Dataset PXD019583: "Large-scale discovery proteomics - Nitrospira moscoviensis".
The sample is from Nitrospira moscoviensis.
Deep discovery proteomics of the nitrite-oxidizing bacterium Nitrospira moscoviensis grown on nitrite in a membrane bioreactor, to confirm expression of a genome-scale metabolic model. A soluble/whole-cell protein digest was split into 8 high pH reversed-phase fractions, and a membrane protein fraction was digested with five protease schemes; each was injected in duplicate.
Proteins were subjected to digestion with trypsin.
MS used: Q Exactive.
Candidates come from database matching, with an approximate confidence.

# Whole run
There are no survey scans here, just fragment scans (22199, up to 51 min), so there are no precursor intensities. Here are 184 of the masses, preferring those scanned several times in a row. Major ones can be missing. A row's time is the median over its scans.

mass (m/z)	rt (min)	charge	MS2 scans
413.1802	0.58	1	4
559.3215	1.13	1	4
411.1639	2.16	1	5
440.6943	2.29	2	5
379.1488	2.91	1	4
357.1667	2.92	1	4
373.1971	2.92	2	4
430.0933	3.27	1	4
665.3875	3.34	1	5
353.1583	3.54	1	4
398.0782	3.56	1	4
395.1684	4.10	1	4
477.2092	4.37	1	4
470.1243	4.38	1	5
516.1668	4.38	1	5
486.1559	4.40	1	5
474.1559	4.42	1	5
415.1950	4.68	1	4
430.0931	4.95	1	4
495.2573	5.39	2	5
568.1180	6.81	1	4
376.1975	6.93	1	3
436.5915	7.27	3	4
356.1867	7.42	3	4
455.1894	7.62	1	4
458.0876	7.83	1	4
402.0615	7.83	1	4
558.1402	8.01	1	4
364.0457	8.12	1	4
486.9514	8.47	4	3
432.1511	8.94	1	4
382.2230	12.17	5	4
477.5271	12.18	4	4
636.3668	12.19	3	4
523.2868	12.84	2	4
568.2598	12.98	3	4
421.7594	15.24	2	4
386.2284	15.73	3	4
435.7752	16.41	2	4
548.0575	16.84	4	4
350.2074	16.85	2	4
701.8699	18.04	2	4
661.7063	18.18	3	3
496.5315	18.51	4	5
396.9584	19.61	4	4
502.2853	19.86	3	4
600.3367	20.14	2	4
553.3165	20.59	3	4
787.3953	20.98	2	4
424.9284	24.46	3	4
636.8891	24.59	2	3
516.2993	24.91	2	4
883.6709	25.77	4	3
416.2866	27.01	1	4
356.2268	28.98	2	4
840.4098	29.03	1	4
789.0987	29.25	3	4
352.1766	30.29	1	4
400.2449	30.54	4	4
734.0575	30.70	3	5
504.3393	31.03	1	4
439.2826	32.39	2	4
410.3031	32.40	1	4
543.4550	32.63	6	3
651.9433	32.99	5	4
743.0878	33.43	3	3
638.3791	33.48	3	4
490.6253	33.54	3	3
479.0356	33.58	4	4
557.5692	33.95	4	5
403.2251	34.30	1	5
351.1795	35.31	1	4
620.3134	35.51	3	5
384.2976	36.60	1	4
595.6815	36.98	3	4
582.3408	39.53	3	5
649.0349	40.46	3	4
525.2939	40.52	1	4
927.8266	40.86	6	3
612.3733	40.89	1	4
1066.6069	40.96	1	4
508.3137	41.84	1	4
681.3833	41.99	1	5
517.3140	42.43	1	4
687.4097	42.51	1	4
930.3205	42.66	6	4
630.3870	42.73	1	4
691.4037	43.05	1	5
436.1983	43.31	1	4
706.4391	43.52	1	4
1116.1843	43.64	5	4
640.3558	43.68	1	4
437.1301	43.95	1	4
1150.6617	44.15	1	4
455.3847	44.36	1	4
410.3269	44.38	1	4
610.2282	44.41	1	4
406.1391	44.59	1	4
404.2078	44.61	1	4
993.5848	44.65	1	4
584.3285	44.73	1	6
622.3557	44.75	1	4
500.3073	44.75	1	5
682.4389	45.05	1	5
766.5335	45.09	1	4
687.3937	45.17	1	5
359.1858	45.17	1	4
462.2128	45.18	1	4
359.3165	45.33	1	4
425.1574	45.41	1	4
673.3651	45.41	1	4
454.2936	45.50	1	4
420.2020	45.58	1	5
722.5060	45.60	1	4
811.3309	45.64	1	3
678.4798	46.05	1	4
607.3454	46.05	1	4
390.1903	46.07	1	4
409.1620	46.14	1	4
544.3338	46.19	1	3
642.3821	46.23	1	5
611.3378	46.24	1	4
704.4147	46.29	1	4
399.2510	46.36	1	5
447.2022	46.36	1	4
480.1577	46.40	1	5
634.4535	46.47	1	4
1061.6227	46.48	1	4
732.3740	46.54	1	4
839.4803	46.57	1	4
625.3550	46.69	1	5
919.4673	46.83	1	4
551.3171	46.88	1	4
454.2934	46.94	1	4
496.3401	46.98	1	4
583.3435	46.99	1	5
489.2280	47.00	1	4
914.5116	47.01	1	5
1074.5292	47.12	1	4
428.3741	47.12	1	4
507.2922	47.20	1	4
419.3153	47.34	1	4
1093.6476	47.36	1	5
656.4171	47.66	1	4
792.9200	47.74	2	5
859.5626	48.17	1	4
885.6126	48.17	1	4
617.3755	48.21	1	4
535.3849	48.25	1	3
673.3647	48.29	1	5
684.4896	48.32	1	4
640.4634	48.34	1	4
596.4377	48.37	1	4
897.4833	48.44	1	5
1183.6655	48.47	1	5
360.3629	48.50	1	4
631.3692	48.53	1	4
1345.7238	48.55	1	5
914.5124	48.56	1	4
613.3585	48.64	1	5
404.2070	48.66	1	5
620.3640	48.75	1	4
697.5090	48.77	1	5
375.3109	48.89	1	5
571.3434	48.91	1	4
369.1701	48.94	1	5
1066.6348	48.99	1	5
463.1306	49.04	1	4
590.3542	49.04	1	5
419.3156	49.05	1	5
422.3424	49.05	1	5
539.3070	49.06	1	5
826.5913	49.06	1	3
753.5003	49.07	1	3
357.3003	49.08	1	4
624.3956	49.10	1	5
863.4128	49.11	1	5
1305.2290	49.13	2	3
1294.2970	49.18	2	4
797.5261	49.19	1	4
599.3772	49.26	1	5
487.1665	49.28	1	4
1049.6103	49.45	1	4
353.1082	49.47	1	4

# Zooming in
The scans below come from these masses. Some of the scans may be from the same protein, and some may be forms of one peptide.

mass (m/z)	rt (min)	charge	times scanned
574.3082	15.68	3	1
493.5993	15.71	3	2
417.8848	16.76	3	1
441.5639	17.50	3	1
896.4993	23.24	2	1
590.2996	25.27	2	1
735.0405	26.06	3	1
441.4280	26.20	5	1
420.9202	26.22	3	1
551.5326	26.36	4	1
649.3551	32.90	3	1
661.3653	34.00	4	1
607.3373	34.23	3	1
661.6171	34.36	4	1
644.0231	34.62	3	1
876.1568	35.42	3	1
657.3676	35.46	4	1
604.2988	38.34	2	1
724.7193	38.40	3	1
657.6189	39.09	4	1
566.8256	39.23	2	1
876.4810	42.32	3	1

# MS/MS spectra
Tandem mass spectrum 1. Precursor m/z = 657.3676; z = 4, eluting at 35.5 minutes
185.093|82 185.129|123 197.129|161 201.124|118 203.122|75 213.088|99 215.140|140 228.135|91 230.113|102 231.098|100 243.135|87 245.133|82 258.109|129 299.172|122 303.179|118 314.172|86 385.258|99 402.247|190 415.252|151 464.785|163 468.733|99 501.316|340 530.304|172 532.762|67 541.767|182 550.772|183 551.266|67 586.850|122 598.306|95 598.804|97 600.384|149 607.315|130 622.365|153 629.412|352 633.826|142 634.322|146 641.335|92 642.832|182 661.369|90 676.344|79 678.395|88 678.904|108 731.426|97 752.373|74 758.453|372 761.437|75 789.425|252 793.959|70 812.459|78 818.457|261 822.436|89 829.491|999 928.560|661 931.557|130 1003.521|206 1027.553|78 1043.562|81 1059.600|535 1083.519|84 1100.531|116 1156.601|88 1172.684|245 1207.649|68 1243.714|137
Plausible peptides: {"AVQEIRNQTTELALMVAEKVVQR": "very high, 99%"}
Peaks accounted for:
* 303.179 = y2
* 402.247 = y3
* 501.316 = y4
* 629.412 = y5
* 758.453 = y6
* 829.491 = y7
* 415.252 = y7^2
* 928.560 = y8
* 464.785 = y8^2
* 1059.600 = y9
* 530.304 = y9^2
* 1172.684 = y10
* 586.850 = y10^2
* 1243.714 = y11
* 622.365 = y11^2
* 678.904 = y12^2
* 793.959 = y14^2
* 299.172 = b3
* 812.459 = y7-17
* 185.129 = internal-LA
* 213.088 = internal-TE-18
* 215.140 = internal-EI-28
* 228.135 = internal-VQ
* 230.113 = internal-QT
* 231.098 = internal-TE
* 243.135 = internal-EI
* 245.133 = internal-LM
* 258.109 = internal-QE
* 314.172 = internal-ELA

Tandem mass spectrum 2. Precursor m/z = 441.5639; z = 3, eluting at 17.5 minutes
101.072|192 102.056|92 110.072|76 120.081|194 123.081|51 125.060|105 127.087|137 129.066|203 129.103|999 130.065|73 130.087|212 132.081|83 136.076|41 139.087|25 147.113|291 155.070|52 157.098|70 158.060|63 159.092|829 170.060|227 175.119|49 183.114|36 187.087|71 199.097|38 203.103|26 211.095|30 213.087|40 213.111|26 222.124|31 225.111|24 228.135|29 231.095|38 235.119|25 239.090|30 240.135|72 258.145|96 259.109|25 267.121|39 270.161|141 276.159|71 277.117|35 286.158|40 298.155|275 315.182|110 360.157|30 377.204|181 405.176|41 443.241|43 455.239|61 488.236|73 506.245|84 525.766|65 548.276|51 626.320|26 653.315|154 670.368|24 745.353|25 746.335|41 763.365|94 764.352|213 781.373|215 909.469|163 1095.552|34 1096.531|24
Plausible peptides: {"AGVWKQFETEK": "very high, 99%"}
Peaks accounted for:
* 147.113 = y1
* 276.159 = y2
* 377.204 = y3
* 506.245 = y4
* 653.315 = y5
* 781.373 = y6
* 909.469 = y7
* 455.239 = y7^2
* 1095.552 = y8
* 548.276 = y8^2
* 626.320 = y10^2
* 129.066 = b2
* 228.135 = b3
* 670.368 = b6
* 129.103 = y1-18
* 130.087 = y1-17
* 258.145 = y2-18
* 488.236 = y4-18
* 763.365 = y6-18
* 764.352 = y6-17
* 101.072 = a2
* 157.098 = internal-GV
* 259.109 = internal-FE-18
* 277.117 = internal-FE
* 286.158 = internal-VW
* 315.182 = internal-WK
* 405.176 = internal-QFE
* 443.241 = internal-WKQ
* 102.056 = immonium E
* 120.081 = immonium F
* 159.092 = immonium W

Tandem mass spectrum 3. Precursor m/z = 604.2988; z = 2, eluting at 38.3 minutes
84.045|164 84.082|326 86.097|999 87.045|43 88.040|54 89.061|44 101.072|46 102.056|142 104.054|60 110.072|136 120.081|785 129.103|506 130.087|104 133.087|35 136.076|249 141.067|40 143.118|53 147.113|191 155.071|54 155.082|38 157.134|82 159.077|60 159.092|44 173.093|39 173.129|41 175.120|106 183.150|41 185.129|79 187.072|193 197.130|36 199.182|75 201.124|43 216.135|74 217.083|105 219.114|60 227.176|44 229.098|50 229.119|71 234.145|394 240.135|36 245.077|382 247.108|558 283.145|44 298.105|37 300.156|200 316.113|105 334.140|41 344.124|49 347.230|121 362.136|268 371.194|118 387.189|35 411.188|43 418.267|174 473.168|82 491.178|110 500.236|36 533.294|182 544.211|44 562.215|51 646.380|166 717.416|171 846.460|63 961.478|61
Plausible peptides: {"(+27.99)-FADEALDALSK": "moderate, 70%", "anything else": "very low, 30%"}
Peaks accounted for:
* 147.113 = y1
* 234.145 = y2
* 347.230 = y3
* 418.267 = y4
* 533.294 = y5
* 646.380 = y6
* 717.416 = y7
* 846.460 = y8
* 961.478 = y9
* 247.108 = b2
* 362.136 = b3
* 491.178 = b4
* 562.215 = b5
* 129.103 = y1-18
* 130.087 = y1-17
* 216.135 = y2-18
* 229.098 = b2-18
* 344.124 = b3-18
* 473.168 = b4-18
* 219.114 = a2
* 334.140 = a3
* 157.134 = internal-AL-28
* 159.077 = internal-AD-28
* 173.129 = internal-LS-28
* 185.129 = internal-AL
* 187.072 = internal-AD
* 201.124 = internal-LS
* 217.083 = internal-DE-28
* 229.119 = internal-LD
* 245.077 = internal-DE
* 298.105 = internal-ADE-18
* 300.156 = internal-ALD
* 316.113 = internal-ADE
* 371.194 = internal-ALDA
* 387.189 = internal-DALS
* 84.045 = immonium E-18
* 84.082 = immonium K-17
* 86.097 = immonium L/I
* 88.040 = immonium D
* 102.056 = immonium E
* 120.081 = immonium F

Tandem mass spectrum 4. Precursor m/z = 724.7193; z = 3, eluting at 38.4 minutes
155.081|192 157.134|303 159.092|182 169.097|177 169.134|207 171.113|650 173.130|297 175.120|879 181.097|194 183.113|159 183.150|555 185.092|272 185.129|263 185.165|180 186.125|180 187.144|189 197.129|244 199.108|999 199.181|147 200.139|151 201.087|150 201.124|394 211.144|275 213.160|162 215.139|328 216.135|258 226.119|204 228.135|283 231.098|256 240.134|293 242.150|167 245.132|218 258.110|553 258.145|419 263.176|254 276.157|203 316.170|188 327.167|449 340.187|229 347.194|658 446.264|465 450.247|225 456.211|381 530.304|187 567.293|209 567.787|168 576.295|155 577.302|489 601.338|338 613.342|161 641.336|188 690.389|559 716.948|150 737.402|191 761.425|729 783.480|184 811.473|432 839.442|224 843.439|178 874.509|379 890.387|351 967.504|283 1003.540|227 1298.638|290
Plausible peptides: {"(+27.99)-AVQEIRNQTTELALMVAEK": "high, 90%"}
Peaks accounted for:
* 276.157 = y2
* 347.194 = y3
* 446.264 = y4
* 577.302 = y5
* 690.389 = y6
* 761.425 = y7
* 874.509 = y8
* 1003.540 = y9
* 199.108 = b2
* 327.167 = b3
* 456.211 = b4
* 839.442 = b7
* 967.504 = b8
* 1298.638 = b11
* 258.145 = y2-18
* 181.097 = b2-18
* 576.295 = b10-18^2
* 171.113 = a2
* 316.170 = internal-ALM

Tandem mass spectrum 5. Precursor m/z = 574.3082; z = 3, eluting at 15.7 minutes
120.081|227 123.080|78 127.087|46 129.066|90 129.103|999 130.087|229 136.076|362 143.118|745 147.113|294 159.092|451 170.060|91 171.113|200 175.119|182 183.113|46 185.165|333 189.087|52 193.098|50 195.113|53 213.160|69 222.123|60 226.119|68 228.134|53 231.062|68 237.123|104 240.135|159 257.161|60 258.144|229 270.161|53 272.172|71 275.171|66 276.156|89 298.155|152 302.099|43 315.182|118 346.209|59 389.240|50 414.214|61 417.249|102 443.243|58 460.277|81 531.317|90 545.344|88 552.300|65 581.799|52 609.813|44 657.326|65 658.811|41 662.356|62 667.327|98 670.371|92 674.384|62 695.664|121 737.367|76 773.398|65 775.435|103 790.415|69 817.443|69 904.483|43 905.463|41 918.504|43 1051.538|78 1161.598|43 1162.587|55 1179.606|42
Against scan 2, the neutral mass is about 398.23 Da heavier. The peaks in common include scan 2's b2, b3, b6 and y1. Moved by the same mass: that scan's y2 to 674.384 (y6 here), y3 to 775.435 (y7 here), y4 to 904.483 (y8 here), y5 to 1051.538 (y9 here), y6 to 1179.606 (y10 here).
Plausible peptides: {"AGVWKQFETEKAAQK": "very high, 99%"}
Peaks accounted for:
* 147.113 = y1
* 275.171 = y2
* 346.209 = y3
* 417.249 = y4
* 545.344 = y5
* 674.384 = y6
* 775.435 = y7
* 904.483 = y8
* 1051.538 = y9
* 1179.606 = y10
* 129.066 = b2
* 228.134 = b3
* 414.214 = b4
* 670.371 = b6
* 817.443 = b7
* 129.103 = y1-18
* 130.087 = y1-17
* 257.161 = y2-18
* 258.144 = y2-17
* 1161.598 = y10-18
* 1162.587 = y10-17
* 581.799 = y10-17^2
* 443.243 = internal-WKQ
* 120.081 = immonium F
* 159.092 = immonium W

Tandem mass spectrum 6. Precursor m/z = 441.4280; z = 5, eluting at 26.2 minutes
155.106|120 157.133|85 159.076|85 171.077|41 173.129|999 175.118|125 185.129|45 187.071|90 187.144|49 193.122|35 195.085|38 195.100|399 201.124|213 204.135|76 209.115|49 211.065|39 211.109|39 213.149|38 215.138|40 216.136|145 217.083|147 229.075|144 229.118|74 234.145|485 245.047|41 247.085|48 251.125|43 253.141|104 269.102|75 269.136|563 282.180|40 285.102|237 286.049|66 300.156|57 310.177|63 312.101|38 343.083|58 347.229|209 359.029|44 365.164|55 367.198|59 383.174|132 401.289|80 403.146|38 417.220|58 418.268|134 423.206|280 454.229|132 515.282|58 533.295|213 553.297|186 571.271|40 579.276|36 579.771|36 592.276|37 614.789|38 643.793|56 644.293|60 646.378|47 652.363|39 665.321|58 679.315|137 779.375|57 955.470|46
Plausible peptides: {"SLTDADHRKFADEALDALSK": "high, 90%"}
Peaks accounted for:
* 234.145 = y2
* 347.229 = y3
* 418.268 = y4
* 533.295 = y5
* 646.378 = y6
* 201.124 = b2
* 779.375 = b14^2
* 216.136 = y2-18
* 515.282 = y5-18
* 173.129 = a2
* 300.156 = internal-ALD
* 403.146 = internal-TDAD

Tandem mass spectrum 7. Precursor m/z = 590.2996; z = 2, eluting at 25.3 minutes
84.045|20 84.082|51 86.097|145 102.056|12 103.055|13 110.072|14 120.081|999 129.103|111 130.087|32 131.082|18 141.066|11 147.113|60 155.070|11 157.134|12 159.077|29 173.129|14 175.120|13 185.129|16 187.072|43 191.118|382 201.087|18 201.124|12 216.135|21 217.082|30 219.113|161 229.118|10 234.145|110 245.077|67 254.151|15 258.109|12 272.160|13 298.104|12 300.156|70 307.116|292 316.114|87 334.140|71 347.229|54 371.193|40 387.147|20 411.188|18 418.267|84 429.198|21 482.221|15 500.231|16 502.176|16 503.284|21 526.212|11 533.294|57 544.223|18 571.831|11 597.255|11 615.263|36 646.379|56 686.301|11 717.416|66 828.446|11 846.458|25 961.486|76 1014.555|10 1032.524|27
Relative to scan 6, this peptide measures about 1023.52 Da lighter. Recurring here: that scan's y2, y3, y4, y5 and y6.
Plausible peptides: {"FADEALDALSK": "very high, 99%"}
Peaks accounted for:
* 147.113 = y1
* 234.145 = y2
* 347.229 = y3
* 418.267 = y4
* 533.294 = y5
* 646.379 = y6
* 717.416 = y7
* 846.458 = y8
* 961.486 = y9
* 1032.524 = y10
* 219.113 = b2
* 334.140 = b3
* 129.103 = y1-18
* 130.087 = y1-17
* 216.135 = y2-18
* 828.446 = y8-18
* 191.118 = a2
* 157.134 = internal-AL-28
* 159.077 = internal-AD-28
* 173.129 = internal-LS-28
* 185.129 = internal-AL
* 187.072 = internal-AD
* 201.087 = internal-EA
* 201.124 = internal-LS
* 217.082 = internal-DE-28
* 229.118 = internal-LD
* 245.077 = internal-DE
* 254.151 = internal-ALS-18
* 272.160 = internal-ALS
* 298.104 = internal-ADE-18
* 300.156 = internal-ALD
* 316.114 = internal-ADE
* 371.193 = internal-ALDA
* 429.198 = internal-DEAL
* 84.045 = immonium E-18
* 84.082 = immonium K-17
* 86.097 = immonium L/I
* 102.056 = immonium E
* 120.081 = immonium F

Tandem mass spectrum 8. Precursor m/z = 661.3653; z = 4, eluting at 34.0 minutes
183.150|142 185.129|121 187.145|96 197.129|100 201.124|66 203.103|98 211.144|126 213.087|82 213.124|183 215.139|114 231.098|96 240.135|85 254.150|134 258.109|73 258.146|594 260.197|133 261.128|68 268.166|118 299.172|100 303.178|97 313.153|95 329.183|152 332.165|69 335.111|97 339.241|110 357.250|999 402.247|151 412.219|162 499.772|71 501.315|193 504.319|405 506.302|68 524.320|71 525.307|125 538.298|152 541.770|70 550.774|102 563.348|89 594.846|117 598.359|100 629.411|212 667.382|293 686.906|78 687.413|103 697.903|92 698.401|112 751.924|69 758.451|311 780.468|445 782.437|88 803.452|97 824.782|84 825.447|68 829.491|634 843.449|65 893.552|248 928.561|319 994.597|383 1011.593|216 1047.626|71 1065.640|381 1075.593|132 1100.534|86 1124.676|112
Against scan 1, the neutral mass is about 15.99 Da heavier. Recurring here: that scan's b3, y2, y3, y4, y5, y6, y7 and y8. Shifted by that mass, divided by the ion's charge: that scan's y9 to 1075.593, y9^2 to 538.298, y10^2 to 594.846, y12^2 to 686.906.
Plausible peptides: {"AVQEIRNQTTELALM(+15.99)VAEKVVQR": "very high, 99%"}
Peaks accounted for:
* 303.178 = y2
* 402.247 = y3
* 501.315 = y4
* 629.411 = y5
* 758.451 = y6
* 829.491 = y7
* 928.561 = y8
* 1075.593 = y9
* 538.298 = y9^2
* 594.846 = y10^2
* 686.906 = y12^2
* 824.782 = y21^3
* 299.172 = b3
* 1011.593 = y9-64
* 506.302 = y9-64^2
* 1124.676 = y10-64
* 329.183 = internal-AEK
* 332.165 = internal-ALM(+15.99)
* 687.413 = y12^2 M+1

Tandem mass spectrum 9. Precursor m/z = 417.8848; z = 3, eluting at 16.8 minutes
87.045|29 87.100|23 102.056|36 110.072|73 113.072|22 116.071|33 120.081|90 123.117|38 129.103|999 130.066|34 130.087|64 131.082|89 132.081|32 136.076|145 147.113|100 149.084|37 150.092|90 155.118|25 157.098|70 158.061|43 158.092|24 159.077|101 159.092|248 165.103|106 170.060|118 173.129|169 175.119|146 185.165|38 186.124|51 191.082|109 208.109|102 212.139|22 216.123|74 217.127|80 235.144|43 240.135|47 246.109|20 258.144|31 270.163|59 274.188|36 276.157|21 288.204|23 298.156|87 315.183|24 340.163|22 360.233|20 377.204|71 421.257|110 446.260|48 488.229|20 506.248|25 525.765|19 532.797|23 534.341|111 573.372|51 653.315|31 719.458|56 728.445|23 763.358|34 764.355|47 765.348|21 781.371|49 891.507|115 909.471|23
Compared with scan 2, the neutral mass is about 71.04 Da lighter. Shared peaks include that scan's y1, y2, y3, y4, y5, y6 and y7. Moved by the same mass: scan 2's b3 to 157.098 (b2 here).
Plausible peptides: {"GVWKQFETEK": "very high, 99%"}
Peaks accounted for:
* 147.113 = y1
* 276.157 = y2
* 377.204 = y3
* 506.248 = y4
* 653.315 = y5
* 781.371 = y6
* 909.471 = y7
* 157.098 = b2
* 130.087 = y1-17
* 258.144 = y2-18
* 763.358 = y6-18
* 764.355 = y6-17
* 129.103 = a2
* 315.183 = a3
* 102.056 = immonium E
* 120.081 = immonium F
* 159.092 = immonium W

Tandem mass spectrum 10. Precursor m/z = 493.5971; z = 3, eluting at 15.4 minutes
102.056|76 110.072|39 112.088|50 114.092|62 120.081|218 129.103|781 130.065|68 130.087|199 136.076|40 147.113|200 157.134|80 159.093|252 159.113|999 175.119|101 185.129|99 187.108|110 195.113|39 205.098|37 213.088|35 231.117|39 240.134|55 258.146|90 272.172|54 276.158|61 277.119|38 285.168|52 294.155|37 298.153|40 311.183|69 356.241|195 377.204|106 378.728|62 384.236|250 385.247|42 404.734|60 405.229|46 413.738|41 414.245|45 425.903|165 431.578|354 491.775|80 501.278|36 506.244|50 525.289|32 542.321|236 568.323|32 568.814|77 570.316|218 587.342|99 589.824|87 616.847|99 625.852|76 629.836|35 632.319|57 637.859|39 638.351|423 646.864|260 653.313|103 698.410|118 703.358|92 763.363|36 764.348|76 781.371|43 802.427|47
Compared with scan 2, the neutral mass is about 156.10 Da heavier. Shared peaks include that scan's y1, y2, y3, y4, y5 and y6. Shifted by that mass: that scan's b2 to 285.168 (b3 here), b3 to 384.236 (b4 here).
Plausible peptides: {"RAGVWKQFETEK": "very high, 99%"}
Peaks accounted for:
* 147.113 = y1
* 276.158 = y2
* 377.204 = y3
* 506.244 = y4
* 653.313 = y5
* 781.371 = y6
* 285.168 = b3
* 384.236 = b4
* 570.316 = b5
* 698.410 = b6
* 413.738 = b7^2
* 129.103 = y1-18
* 130.087 = y1-17
* 258.146 = y2-18
* 130.065 = y2-17^2
* 763.363 = y6-18
* 764.348 = y6-17
* 404.734 = b7-18^2
* 405.229 = b7-17^2
* 356.241 = a4
* 542.321 = a5
* 102.056 = immonium E
* 112.088 = immonium R-17
* 120.081 = immonium F
* 159.093 = immonium W
Probably co-isolated: ALVAMSPAAR (2+, m/z 493.78): y1 175.119, b2 185.129, y4 414.245, y5 501.278, y6 632.319, y7 703.358, y8 802.427

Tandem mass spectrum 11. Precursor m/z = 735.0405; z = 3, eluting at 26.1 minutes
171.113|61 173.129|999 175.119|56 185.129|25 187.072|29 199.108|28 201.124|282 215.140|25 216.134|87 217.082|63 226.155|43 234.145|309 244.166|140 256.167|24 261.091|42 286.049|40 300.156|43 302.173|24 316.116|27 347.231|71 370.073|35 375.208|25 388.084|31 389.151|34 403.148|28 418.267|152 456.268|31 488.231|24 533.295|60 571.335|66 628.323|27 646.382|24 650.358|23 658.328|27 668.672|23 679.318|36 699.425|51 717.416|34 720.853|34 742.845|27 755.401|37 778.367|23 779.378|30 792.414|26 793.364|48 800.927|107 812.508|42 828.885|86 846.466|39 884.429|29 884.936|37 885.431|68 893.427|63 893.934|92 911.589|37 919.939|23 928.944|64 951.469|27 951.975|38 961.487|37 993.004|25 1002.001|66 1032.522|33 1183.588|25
Same neutral mass as scan 6, in a different charge state and at about the same time. Shared peaks include that scan's b2, b14^2, y2, y3, y4, y5 and y6.
Plausible peptides: {"SLTDADHRKFADEALDALSK": "very high, 99%"}
Peaks accounted for:
* 234.145 = y2
* 347.231 = y3
* 418.267 = y4
* 533.295 = y5
* 646.382 = y6
* 717.416 = y7
* 846.466 = y8
* 961.487 = y9
* 1032.522 = y10
* 800.927 = y14^2
* 951.469 = y17^2
* 1002.001 = y18^2
* 201.124 = b2
* 302.173 = b3
* 488.231 = b5
* 779.378 = b14^2
* 893.427 = b16^2
* 928.944 = b17^2
* 216.134 = y2-18
* 792.414 = y14-17^2
* 993.004 = y18-18^2
* 884.429 = b16-18^2
* 919.939 = b17-18^2
* 173.129 = a2
* 185.129 = internal-AL
* 187.072 = internal-DA
* 215.140 = internal-LT
* 217.082 = internal-TD
* 300.156 = internal-ALD
* 316.116 = internal-ADE
* 403.148 = internal-TDAD
* 884.936 = b16-18^2 M+1
* 885.431 = b16-18^2 M+2
* 893.934 = b16^2 M+1
* 951.975 = y17^2 M+1

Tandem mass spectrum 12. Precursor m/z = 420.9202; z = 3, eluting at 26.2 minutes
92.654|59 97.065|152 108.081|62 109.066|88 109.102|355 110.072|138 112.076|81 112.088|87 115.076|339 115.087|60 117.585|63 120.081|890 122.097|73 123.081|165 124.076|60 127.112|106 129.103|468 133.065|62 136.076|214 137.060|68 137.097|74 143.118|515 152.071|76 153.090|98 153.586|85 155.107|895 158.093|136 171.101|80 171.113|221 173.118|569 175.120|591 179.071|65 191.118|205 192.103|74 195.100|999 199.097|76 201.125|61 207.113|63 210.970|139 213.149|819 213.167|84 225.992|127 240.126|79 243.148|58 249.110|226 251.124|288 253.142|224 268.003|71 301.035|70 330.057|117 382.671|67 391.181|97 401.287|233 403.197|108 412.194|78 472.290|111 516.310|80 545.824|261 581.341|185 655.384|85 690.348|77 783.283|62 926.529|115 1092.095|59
Plausible peptides: {"VAFGTLRDIIR": "very high, 99%"}
Peaks accounted for:
* 175.120 = y1
* 401.287 = y3
* 516.310 = y4
* 472.290 = y8^2
* 545.824 = y9^2
* 581.341 = y10^2
* 171.113 = b2
* 158.093 = y1-17
* 655.384 = y5-17
* 926.529 = y8-17
* 143.118 = a2
* 112.088 = immonium R-17
* 120.081 = immonium F

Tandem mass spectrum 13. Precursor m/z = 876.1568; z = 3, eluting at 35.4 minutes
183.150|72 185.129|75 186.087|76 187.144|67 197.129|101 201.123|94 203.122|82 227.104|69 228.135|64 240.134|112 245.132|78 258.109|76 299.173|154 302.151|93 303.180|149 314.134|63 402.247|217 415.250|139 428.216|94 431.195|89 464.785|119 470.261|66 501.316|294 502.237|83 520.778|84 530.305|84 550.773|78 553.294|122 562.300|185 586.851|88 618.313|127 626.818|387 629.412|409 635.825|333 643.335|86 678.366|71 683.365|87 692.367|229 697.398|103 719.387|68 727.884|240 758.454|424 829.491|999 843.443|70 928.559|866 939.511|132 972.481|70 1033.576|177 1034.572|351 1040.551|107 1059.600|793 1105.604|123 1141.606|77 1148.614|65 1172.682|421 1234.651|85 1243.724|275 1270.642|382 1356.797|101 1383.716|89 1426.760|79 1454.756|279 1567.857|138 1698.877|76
The same neutral mass as scan 1, at another charge and at about the same time. The peaks in common include scan 1's y7^2, y8, y8^2, y9, y9^2, y10, y10^2 and y11.
Plausible peptides: {"AVQEIRNQTTELALMVAEKVVQR": "high, 90%"}
Peaks accounted for:
* 303.180 = y2
* 402.247 = y3
* 501.316 = y4
* 629.412 = y5
* 758.454 = y6
* 829.491 = y7
* 415.250 = y7^2
* 928.559 = y8
* 464.785 = y8^2
* 1059.600 = y9
* 530.305 = y9^2
* 1172.682 = y10
* 586.851 = y10^2
* 1243.724 = y11
* 1356.797 = y12
* 299.173 = b3
* 428.216 = b4
* 697.398 = b6
* 939.511 = b8
* 470.261 = b8^2
* 1040.551 = b9
* 520.778 = b9^2
* 1141.606 = b10
* 1270.642 = b11
* 635.825 = b11^2
* 1383.716 = b12
* 692.367 = b12^2
* 1454.756 = b13
* 727.884 = b13^2
* 1567.857 = b14
* 1698.877 = b15
* 1034.572 = y18-18^2
* 562.300 = b10-18^2
* 626.818 = b11-18^2
* 683.365 = b12-18^2
* 185.129 = internal-LA
* 228.135 = internal-VQ
* 245.132 = internal-LM
* 258.109 = internal-QE
* 431.195 = internal-MVAE

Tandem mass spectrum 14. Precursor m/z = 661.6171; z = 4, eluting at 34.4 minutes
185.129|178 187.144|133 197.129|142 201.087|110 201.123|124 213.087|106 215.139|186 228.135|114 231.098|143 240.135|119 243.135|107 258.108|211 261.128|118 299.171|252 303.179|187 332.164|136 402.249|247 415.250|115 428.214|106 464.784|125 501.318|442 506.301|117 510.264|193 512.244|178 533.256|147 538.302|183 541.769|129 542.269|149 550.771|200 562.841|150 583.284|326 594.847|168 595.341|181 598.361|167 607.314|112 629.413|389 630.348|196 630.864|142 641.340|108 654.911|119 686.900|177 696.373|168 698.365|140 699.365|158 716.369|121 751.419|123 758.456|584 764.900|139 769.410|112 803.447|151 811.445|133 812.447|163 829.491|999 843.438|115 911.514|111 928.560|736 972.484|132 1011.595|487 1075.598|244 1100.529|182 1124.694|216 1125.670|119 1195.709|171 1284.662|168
Plausible peptides: {"AVQEIRNQTTELALM(+15.99)VAEKVVQR with an M+1 precursor": "very high, 98%"}
Peaks accounted for:
* 303.179 = y2
* 402.249 = y3
* 501.318 = y4
* 629.413 = y5
* 758.456 = y6
* 829.491 = y7
* 415.250 = y7^2
* 928.560 = y8
* 464.784 = y8^2
* 1075.598 = y9
* 538.302 = y9^2
* 594.847 = y10^2
* 686.900 = y12^2
* 751.419 = y13^2
* 299.171 = b3
* 428.214 = b4
* 811.445 = b7
* 1011.595 = y9-64
* 506.301 = y9-64^2
* 562.841 = y10-64^2
* 185.129 = internal-LA
* 201.087 = internal-AE
* 213.087 = internal-TE-18
* 215.139 = internal-EI-28
* 228.135 = internal-VQ
* 231.098 = internal-TE
* 243.135 = internal-EI
* 258.108 = internal-QE
* 261.128 = internal-LM(+15.99)
* 332.164 = internal-ALM(+15.99)
* 812.447 = b7 M+1

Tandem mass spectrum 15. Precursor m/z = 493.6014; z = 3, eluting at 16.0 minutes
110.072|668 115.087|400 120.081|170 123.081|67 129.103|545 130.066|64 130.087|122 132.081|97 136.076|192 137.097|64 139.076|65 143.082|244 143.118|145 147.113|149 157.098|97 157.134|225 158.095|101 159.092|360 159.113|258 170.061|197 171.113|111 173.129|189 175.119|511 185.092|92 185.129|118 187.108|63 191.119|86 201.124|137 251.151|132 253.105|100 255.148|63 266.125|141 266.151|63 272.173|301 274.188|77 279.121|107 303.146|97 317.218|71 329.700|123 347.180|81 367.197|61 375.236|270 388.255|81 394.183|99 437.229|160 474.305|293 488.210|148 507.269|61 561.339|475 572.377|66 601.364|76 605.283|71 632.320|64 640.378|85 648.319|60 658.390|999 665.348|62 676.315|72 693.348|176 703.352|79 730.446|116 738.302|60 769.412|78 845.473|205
Plausible peptides: {"WLHQGAQPSVTVR": "very high, 99%"}
Peaks accounted for:
* 175.119 = y1
* 274.188 = y2
* 375.236 = y3
* 474.305 = y4
* 561.339 = y5
* 658.390 = y6
* 329.700 = y6^2
* 437.229 = b3
* 693.348 = b6
* 347.180 = b6^2
* 158.095 = y1-17
* 640.378 = y6-18
* 605.283 = b5-17
* 303.146 = b5-17^2
* 676.315 = b6-17
* 272.173 = a2
* 157.098 = internal-PS-28
* 159.113 = internal-SV-28
* 173.129 = internal-VT-28
* 185.092 = internal-PS
* 187.108 = internal-SV
* 201.124 = internal-VT
* 251.151 = internal-LH
* 266.125 = internal-HQ
* 394.183 = internal-HQGA
* 110.072 = immonium H
* 159.092 = immonium W

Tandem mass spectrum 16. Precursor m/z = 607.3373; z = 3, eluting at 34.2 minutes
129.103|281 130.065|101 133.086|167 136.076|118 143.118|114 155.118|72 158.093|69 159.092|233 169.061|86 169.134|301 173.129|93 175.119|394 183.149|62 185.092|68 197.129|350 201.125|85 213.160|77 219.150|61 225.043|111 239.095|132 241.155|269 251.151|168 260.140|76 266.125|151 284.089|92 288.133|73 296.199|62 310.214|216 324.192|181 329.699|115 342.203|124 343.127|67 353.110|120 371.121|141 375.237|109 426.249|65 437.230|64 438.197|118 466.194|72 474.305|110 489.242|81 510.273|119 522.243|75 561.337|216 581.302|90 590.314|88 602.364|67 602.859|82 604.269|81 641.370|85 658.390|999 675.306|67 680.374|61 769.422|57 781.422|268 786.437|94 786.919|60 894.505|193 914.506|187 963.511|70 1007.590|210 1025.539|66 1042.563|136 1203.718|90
Compared with scan 15, the neutral mass is about 341.21 Da heavier. Shared peaks include that scan's y1, y3, y4, y5, y6 and y6^2.
Plausible peptides: {"(+27.99)-VLTWLHQGAQPSVTVR": "high, 90%"}
Peaks accounted for:
* 175.119 = y1
* 375.237 = y3
* 474.305 = y4
* 561.337 = y5
* 658.390 = y6
* 329.699 = y6^2
* 914.506 = y9
* 1042.563 = y10
* 590.314 = y11^2
* 241.155 = b2
* 342.203 = b3
* 641.370 = b5
* 963.511 = b8
* 158.093 = y1-17
* 769.422 = y7-17
* 1025.539 = y10-17
* 781.422 = y14-18^2
* 324.192 = b3-18
* 510.273 = b4-18
* 213.160 = a2
* 173.129 = internal-VT-28
* 185.092 = internal-PS
* 201.125 = internal-VT
* 251.151 = internal-LH
* 260.140 = internal-TW-28
* 266.125 = internal-HQ
* 288.133 = internal-TW
* 437.230 = internal-WLH
* 159.092 = immonium W

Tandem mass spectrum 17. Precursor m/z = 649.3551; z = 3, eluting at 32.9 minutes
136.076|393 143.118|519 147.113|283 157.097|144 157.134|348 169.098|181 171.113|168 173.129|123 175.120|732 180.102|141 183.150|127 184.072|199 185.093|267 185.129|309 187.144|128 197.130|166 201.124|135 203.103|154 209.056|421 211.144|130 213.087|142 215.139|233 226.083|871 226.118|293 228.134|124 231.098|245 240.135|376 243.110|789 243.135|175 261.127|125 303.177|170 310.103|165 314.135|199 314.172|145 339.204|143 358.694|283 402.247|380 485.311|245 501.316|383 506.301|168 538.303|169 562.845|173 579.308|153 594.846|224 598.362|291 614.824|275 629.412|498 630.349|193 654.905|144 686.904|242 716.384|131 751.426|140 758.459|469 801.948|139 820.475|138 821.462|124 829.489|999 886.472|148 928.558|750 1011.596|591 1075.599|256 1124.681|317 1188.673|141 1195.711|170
Relative to scan 8, this peptide measures about 696.39 Da lighter. The peaks in common include that scan's y5, y6, y7, y8, y9, y9^2, y10^2 and y12^2.
Plausible peptides: {"NQTTELALM(+15.99)VAEKVVQR": "very high, 99%"}
Peaks accounted for:
* 175.120 = y1
* 303.177 = y2
* 402.247 = y3
* 501.316 = y4
* 629.412 = y5
* 758.459 = y6
* 829.489 = y7
* 928.558 = y8
* 1075.599 = y9
* 538.303 = y9^2
* 1188.673 = y10
* 594.846 = y10^2
* 686.904 = y12^2
* 751.426 = y13^2
* 801.948 = y14^2
* 243.110 = b2
* 886.472 = b16^2
* 1011.596 = y9-64
* 506.301 = y9-64^2
* 1124.681 = y10-64
* 562.845 = y10-64^2
* 654.905 = y12-64^2
* 226.083 = b2-17
* 143.118 = internal-VA-28
* 157.134 = internal-LA-28
* 171.113 = internal-VA
* 185.093 = internal-TT-18
* 185.129 = internal-LA
* 203.103 = internal-TT
* 213.087 = internal-TE-18
* 215.139 = internal-EL-28
* 228.134 = internal-VQ
* 231.098 = internal-TE
* 243.135 = internal-EL
* 261.127 = internal-LM(+15.99)
* 314.172 = internal-ELA

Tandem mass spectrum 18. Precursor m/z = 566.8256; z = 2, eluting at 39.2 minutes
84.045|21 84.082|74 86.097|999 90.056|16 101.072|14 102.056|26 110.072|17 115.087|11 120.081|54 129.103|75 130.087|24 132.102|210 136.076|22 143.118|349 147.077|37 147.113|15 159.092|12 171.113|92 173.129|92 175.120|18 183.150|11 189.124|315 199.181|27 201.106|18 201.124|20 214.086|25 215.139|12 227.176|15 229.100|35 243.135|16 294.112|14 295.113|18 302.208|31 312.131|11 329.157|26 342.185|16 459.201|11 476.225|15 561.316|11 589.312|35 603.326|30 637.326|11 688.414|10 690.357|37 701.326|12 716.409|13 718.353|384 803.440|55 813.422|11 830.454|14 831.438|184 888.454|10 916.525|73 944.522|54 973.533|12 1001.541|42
Plausible peptides: {"DGRFLEILGI": "very high, 99%"}
Peaks accounted for:
* 132.102 = y1
* 189.124 = y2
* 302.208 = y3
* 329.157 = b3
* 476.225 = b4
* 589.312 = b5
* 718.353 = b6
* 831.438 = b7
* 944.522 = b8
* 1001.541 = b9
* 171.113 = y2-18
* 312.131 = b3-17
* 459.201 = b4-17
* 701.326 = b6-17
* 813.422 = b7-18
* 561.316 = a5
* 690.357 = a6
* 803.440 = a7
* 916.525 = a8
* 199.181 = internal-IL-28
* 215.139 = internal-LE-28
* 227.176 = internal-IL
* 243.135 = internal-LE
* 84.045 = immonium E-18
* 86.097 = immonium L/I
* 102.056 = immonium E
* 120.081 = immonium F

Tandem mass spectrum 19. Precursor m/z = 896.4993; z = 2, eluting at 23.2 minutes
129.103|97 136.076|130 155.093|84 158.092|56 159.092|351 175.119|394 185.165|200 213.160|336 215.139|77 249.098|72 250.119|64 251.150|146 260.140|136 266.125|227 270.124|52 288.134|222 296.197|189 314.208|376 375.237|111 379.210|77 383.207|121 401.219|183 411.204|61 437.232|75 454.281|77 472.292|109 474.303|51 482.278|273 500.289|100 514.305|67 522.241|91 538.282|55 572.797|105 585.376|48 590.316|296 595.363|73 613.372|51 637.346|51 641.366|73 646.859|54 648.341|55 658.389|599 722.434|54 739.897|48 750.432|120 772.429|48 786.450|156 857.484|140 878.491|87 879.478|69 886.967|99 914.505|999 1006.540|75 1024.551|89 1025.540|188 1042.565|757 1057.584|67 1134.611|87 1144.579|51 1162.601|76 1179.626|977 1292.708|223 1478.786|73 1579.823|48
Relative to scan 16, this peptide measures about 28.01 Da lighter. The peaks in common include that scan's y1, y3, y4, y6, y9, y10 and y11^2. Moved by the same mass: that scan's b5 to 613.372.
Plausible peptides: {"VLTWLHQGAQPSVTVR": "very high, 99%"}
Peaks accounted for:
* 175.119 = y1
* 375.237 = y3
* 474.303 = y4
* 658.389 = y6
* 786.450 = y7
* 857.484 = y8
* 914.505 = y9
* 1042.565 = y10
* 1179.626 = y11
* 590.316 = y11^2
* 1292.708 = y12
* 646.859 = y12^2
* 1478.786 = y13
* 739.897 = y13^2
* 1579.823 = y14
* 213.160 = b2
* 314.208 = b3
* 500.289 = b4
* 613.372 = b5
* 750.432 = b6
* 878.491 = b7
* 1006.540 = b9
* 1134.611 = b10
* 158.092 = y1-17
* 641.366 = y6-17
* 1024.551 = y10-18
* 1025.540 = y10-17
* 1162.601 = y11-17
* 296.197 = b3-18
* 482.278 = b4-18
* 595.363 = b5-18
* 185.165 = a2
* 472.292 = a4
* 585.376 = a5
* 722.434 = a6
* 215.139 = internal-LT
* 251.150 = internal-LH
* 260.140 = internal-TW-28
* 266.125 = internal-HQ
* 270.124 = internal-TW-18
* 288.134 = internal-TW
* 379.210 = internal-LHQ
* 383.207 = internal-LTW-18
* 401.219 = internal-LTW
* 437.232 = internal-WLH
* 514.305 = internal-LTWL
* 538.282 = internal-TWLH
* 159.092 = immonium W

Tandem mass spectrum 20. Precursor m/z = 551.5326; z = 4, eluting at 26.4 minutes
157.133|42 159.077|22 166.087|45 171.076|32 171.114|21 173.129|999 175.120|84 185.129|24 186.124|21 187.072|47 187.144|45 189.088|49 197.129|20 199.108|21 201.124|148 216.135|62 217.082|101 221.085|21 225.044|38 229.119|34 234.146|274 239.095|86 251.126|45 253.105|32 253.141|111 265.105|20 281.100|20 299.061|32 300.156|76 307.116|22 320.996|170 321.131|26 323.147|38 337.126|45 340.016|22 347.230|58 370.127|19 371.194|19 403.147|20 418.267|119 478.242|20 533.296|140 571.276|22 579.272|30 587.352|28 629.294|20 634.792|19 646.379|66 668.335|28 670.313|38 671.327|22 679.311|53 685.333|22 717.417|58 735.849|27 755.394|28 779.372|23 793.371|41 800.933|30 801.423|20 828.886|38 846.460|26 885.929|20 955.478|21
Same neutral mass as scan 11, in a different charge state and at about the same time. Recurring here: that scan's y2, y3, y4, y5, y6, y7, y8 and y14^2.
Plausible peptides: {"SLTDADHRKFADEALDALSK": "high, 90%"}
Peaks accounted for:
* 234.146 = y2
* 347.230 = y3
* 418.267 = y4
* 533.296 = y5
* 646.379 = y6
* 717.417 = y7
* 846.460 = y8
* 800.933 = y14^2
* 668.335 = y18^3
* 201.124 = b2
* 779.372 = b14^2
* 216.135 = y2-18
* 173.129 = a2
* 157.133 = internal-AL-28
* 159.077 = internal-DA-28
* 185.129 = internal-AL
* 187.072 = internal-DA
* 189.088 = internal-TD-28
* 217.082 = internal-TD
* 229.119 = internal-LD
* 300.156 = internal-ALD
* 371.194 = internal-ALDA
* 403.147 = internal-TDAD

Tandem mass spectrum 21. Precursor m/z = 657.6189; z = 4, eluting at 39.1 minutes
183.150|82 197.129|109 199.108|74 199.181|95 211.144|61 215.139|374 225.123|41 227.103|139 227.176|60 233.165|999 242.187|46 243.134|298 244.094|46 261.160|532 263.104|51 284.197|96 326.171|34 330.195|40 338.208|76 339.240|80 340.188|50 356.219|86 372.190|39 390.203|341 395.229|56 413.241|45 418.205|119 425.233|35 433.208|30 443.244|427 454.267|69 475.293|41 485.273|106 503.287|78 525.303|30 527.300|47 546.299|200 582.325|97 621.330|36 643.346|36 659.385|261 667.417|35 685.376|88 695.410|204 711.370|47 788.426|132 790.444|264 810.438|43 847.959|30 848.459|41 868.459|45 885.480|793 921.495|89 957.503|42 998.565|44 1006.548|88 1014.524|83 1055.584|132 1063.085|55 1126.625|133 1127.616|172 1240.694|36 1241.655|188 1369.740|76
Plausible peptides: {"FLEILGIFDPLKDAGLPELKQDR": "very high, 99%"}
Peaks accounted for:
* 418.205 = y3
* 546.299 = y4
* 659.385 = y5
* 330.195 = y5^2
* 788.426 = y6
* 885.480 = y7
* 443.244 = y7^2
* 998.565 = y8
* 1055.584 = y9
* 1126.625 = y10
* 1241.655 = y11
* 621.330 = y11^2
* 1369.740 = y12
* 685.376 = y12^2
* 790.444 = y14^2
* 527.300 = y14^3
* 847.959 = y15^2
* 921.495 = y16^2
* 1006.548 = y18^2
* 1063.085 = y19^2
* 1240.694 = y22^2
* 261.160 = b2
* 390.203 = b3
* 503.287 = b4
* 868.459 = y7-17
* 372.190 = b3-18
* 485.273 = b4-18
* 1127.616 = b10-18
* 233.165 = a2
* 475.293 = a4
* 183.150 = internal-PL-28
* 199.108 = internal-PE-28
* 199.181 = internal-IL-28
* 211.144 = internal-PL
* 215.139 = internal-LE-28
* 225.123 = internal-LE-18
* 227.103 = internal-PE
* 227.176 = internal-IL
* 242.187 = internal-LK
* 243.134 = internal-LE
* 244.094 = internal-QD
* 263.104 = internal-FD
* 284.197 = internal-ILG
* 326.171 = internal-DPL
* 338.208 = internal-LEI-18
* 339.240 = internal-PLK
* 340.188 = internal-LPE
* 356.219 = internal-LEI
* 413.241 = internal-EILG
* 433.208 = internal-GIFD
* 454.267 = internal-DPLK
* 525.303 = internal-PLKDA
* 582.325 = internal-PLKDAG
* 711.370 = internal-PELKQD
* 848.459 = y15^2 M+1

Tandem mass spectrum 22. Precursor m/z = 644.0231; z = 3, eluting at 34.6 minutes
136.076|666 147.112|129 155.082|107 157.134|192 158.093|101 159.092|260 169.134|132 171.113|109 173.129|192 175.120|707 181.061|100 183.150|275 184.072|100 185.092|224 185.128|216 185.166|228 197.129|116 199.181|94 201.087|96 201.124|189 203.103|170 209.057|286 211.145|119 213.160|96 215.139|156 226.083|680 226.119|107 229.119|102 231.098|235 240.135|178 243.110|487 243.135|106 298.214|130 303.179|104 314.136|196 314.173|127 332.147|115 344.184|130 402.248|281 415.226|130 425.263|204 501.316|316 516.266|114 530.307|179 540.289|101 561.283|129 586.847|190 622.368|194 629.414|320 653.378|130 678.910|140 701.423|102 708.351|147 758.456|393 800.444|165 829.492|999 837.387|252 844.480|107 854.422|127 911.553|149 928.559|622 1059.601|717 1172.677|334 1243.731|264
Against scan 17, the neutral mass is about 16.00 Da lighter. Recurring here: that scan's y1, y2, y3, y4, y5, y6, y7 and y8. Moved by the same mass, divided by the ion's charge: that scan's y9 to 1059.601, y9^2 to 530.307, y10 to 1172.677, y10^2 to 586.847, y12^2 to 678.910.
Plausible peptides: {"NQTTELALMVAEKVVQR": "very high, 99%"}
Peaks accounted for:
* 175.120 = y1
* 303.179 = y2
* 402.248 = y3
* 501.316 = y4
* 629.414 = y5
* 758.456 = y6
* 829.492 = y7
* 928.559 = y8
* 1059.601 = y9
* 530.307 = y9^2
* 1172.677 = y10
* 586.847 = y10^2
* 1243.731 = y11
* 622.368 = y11^2
* 678.910 = y12^2
* 844.480 = y15^2
* 243.110 = b2
* 158.093 = y1-17
* 226.083 = b2-17
* 854.422 = b8-17
* 157.134 = internal-LA-28
* 171.113 = internal-VA
* 185.092 = internal-TT-18
* 185.128 = internal-LA
* 201.087 = internal-AE
* 203.103 = internal-TT
* 215.139 = internal-EL-28
* 231.098 = internal-TE
* 243.135 = internal-EL
* 298.214 = internal-LAL
* 314.136 = internal-TTE-18
* 314.173 = internal-ELA
* 332.147 = internal-TTE
* 344.184 = internal-TEL

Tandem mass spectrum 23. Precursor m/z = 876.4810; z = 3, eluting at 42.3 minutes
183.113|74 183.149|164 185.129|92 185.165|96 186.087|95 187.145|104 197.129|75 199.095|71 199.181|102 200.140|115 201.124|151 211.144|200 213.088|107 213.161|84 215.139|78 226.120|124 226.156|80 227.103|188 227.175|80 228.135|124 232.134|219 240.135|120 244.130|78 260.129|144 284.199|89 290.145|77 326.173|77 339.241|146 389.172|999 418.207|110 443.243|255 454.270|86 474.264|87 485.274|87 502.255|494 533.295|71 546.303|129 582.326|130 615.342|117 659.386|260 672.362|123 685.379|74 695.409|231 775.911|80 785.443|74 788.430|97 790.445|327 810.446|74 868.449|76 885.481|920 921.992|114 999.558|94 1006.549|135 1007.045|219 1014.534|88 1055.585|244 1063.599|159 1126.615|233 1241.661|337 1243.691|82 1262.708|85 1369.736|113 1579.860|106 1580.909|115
Same neutral mass as scan 21, in a different charge state, but 3 min later. Recurring here: that scan's y7^2, y9, y10, y11, y12, y12^2, y14^2 and y18^2.
Plausible peptides: {"FLEILGIFDPLKDAGLPELKQDR": "high, 90%"}
Peaks accounted for:
* 290.145 = y2
* 418.207 = y3
* 546.303 = y4
* 659.386 = y5
* 788.430 = y6
* 885.481 = y7
* 443.243 = y7^2
* 1055.585 = y9
* 1126.615 = y10
* 1241.661 = y11
* 1369.736 = y12
* 685.379 = y12^2
* 1579.860 = y14
* 790.445 = y14^2
* 1006.549 = y18^2
* 868.449 = y7-17
* 485.274 = b4-18
* 284.199 = internal-ILG
* 326.173 = internal-DPL
* 339.241 = internal-PLK
* 454.270 = internal-DPLK
* 582.326 = internal-PLKDAG
* 1007.045 = y18^2 M+1

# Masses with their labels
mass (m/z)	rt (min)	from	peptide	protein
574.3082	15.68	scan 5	AGVWKQFETEKAAQK	rpsP
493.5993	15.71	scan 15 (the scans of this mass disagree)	WLHQGAQPSVTVR	rpsP
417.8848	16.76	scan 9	GVWKQFETEK	rpsP
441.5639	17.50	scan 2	AGVWKQFETEK	rpsP
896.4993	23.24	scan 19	VLTWLHQGAQPSVTVR	rpsP
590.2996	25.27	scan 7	FADEALDALSK	atpF
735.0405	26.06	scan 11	SLTDADHRKFADEALDALSK	atpF
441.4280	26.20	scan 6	SLTDADHRKFADEALDALSK	atpF
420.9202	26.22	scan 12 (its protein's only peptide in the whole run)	VAFGTLRDIIR	Putative Amidohydrolase (A0A0K2GA91) (rests on one peptide)
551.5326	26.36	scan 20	SLTDADHRKFADEALDALSK	atpF
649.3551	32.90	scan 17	NQTTELALM(+15.99)VAEKVVQR	atpF
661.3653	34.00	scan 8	AVQEIRNQTTELALM(+15.99)VAEKVVQR	atpF
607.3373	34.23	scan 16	(+27.99)-VLTWLHQGAQPSVTVR	rpsP
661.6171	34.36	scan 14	AVQEIRNQTTELALM(+15.99)VAEKVVQR with an M+1 precursor	atpF
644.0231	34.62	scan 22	NQTTELALMVAEKVVQR	atpF
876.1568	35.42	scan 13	AVQEIRNQTTELALMVAEKVVQR	atpF
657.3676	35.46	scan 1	AVQEIRNQTTELALMVAEKVVQR	atpF
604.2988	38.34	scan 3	(+27.99)-FADEALDALSK (uncertain)	atpF, if the peptide is right
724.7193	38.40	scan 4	(+27.99)-AVQEIRNQTTELALMVAEK	atpF
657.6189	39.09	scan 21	FLEILGIFDPLKDAGLPELKQDR	rpsP
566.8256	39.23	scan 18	DGRFLEILGI	rpsP
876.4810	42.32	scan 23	FLEILGIFDPLKDAGLPELKQDR	rpsP

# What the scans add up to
- Scans 1, 4, 6, 7, 8, 11, 13, 14, 17, 20 and 22: 5 peptides of ATP synthase subunit b (atpF, A0A0K2GI75). These scans cover residues 122-164 of its 168 residues. Scan 3 may belong here too.
- Scans 2, 5, 9, 10, 15, 16, 18, 19, 21 and 23: 8 peptides of Small ribosomal subunit protein bS16 (rpsP, A0A0K2GGK0). These scans cover residues 30-71 and 76-91 of its 96 residues.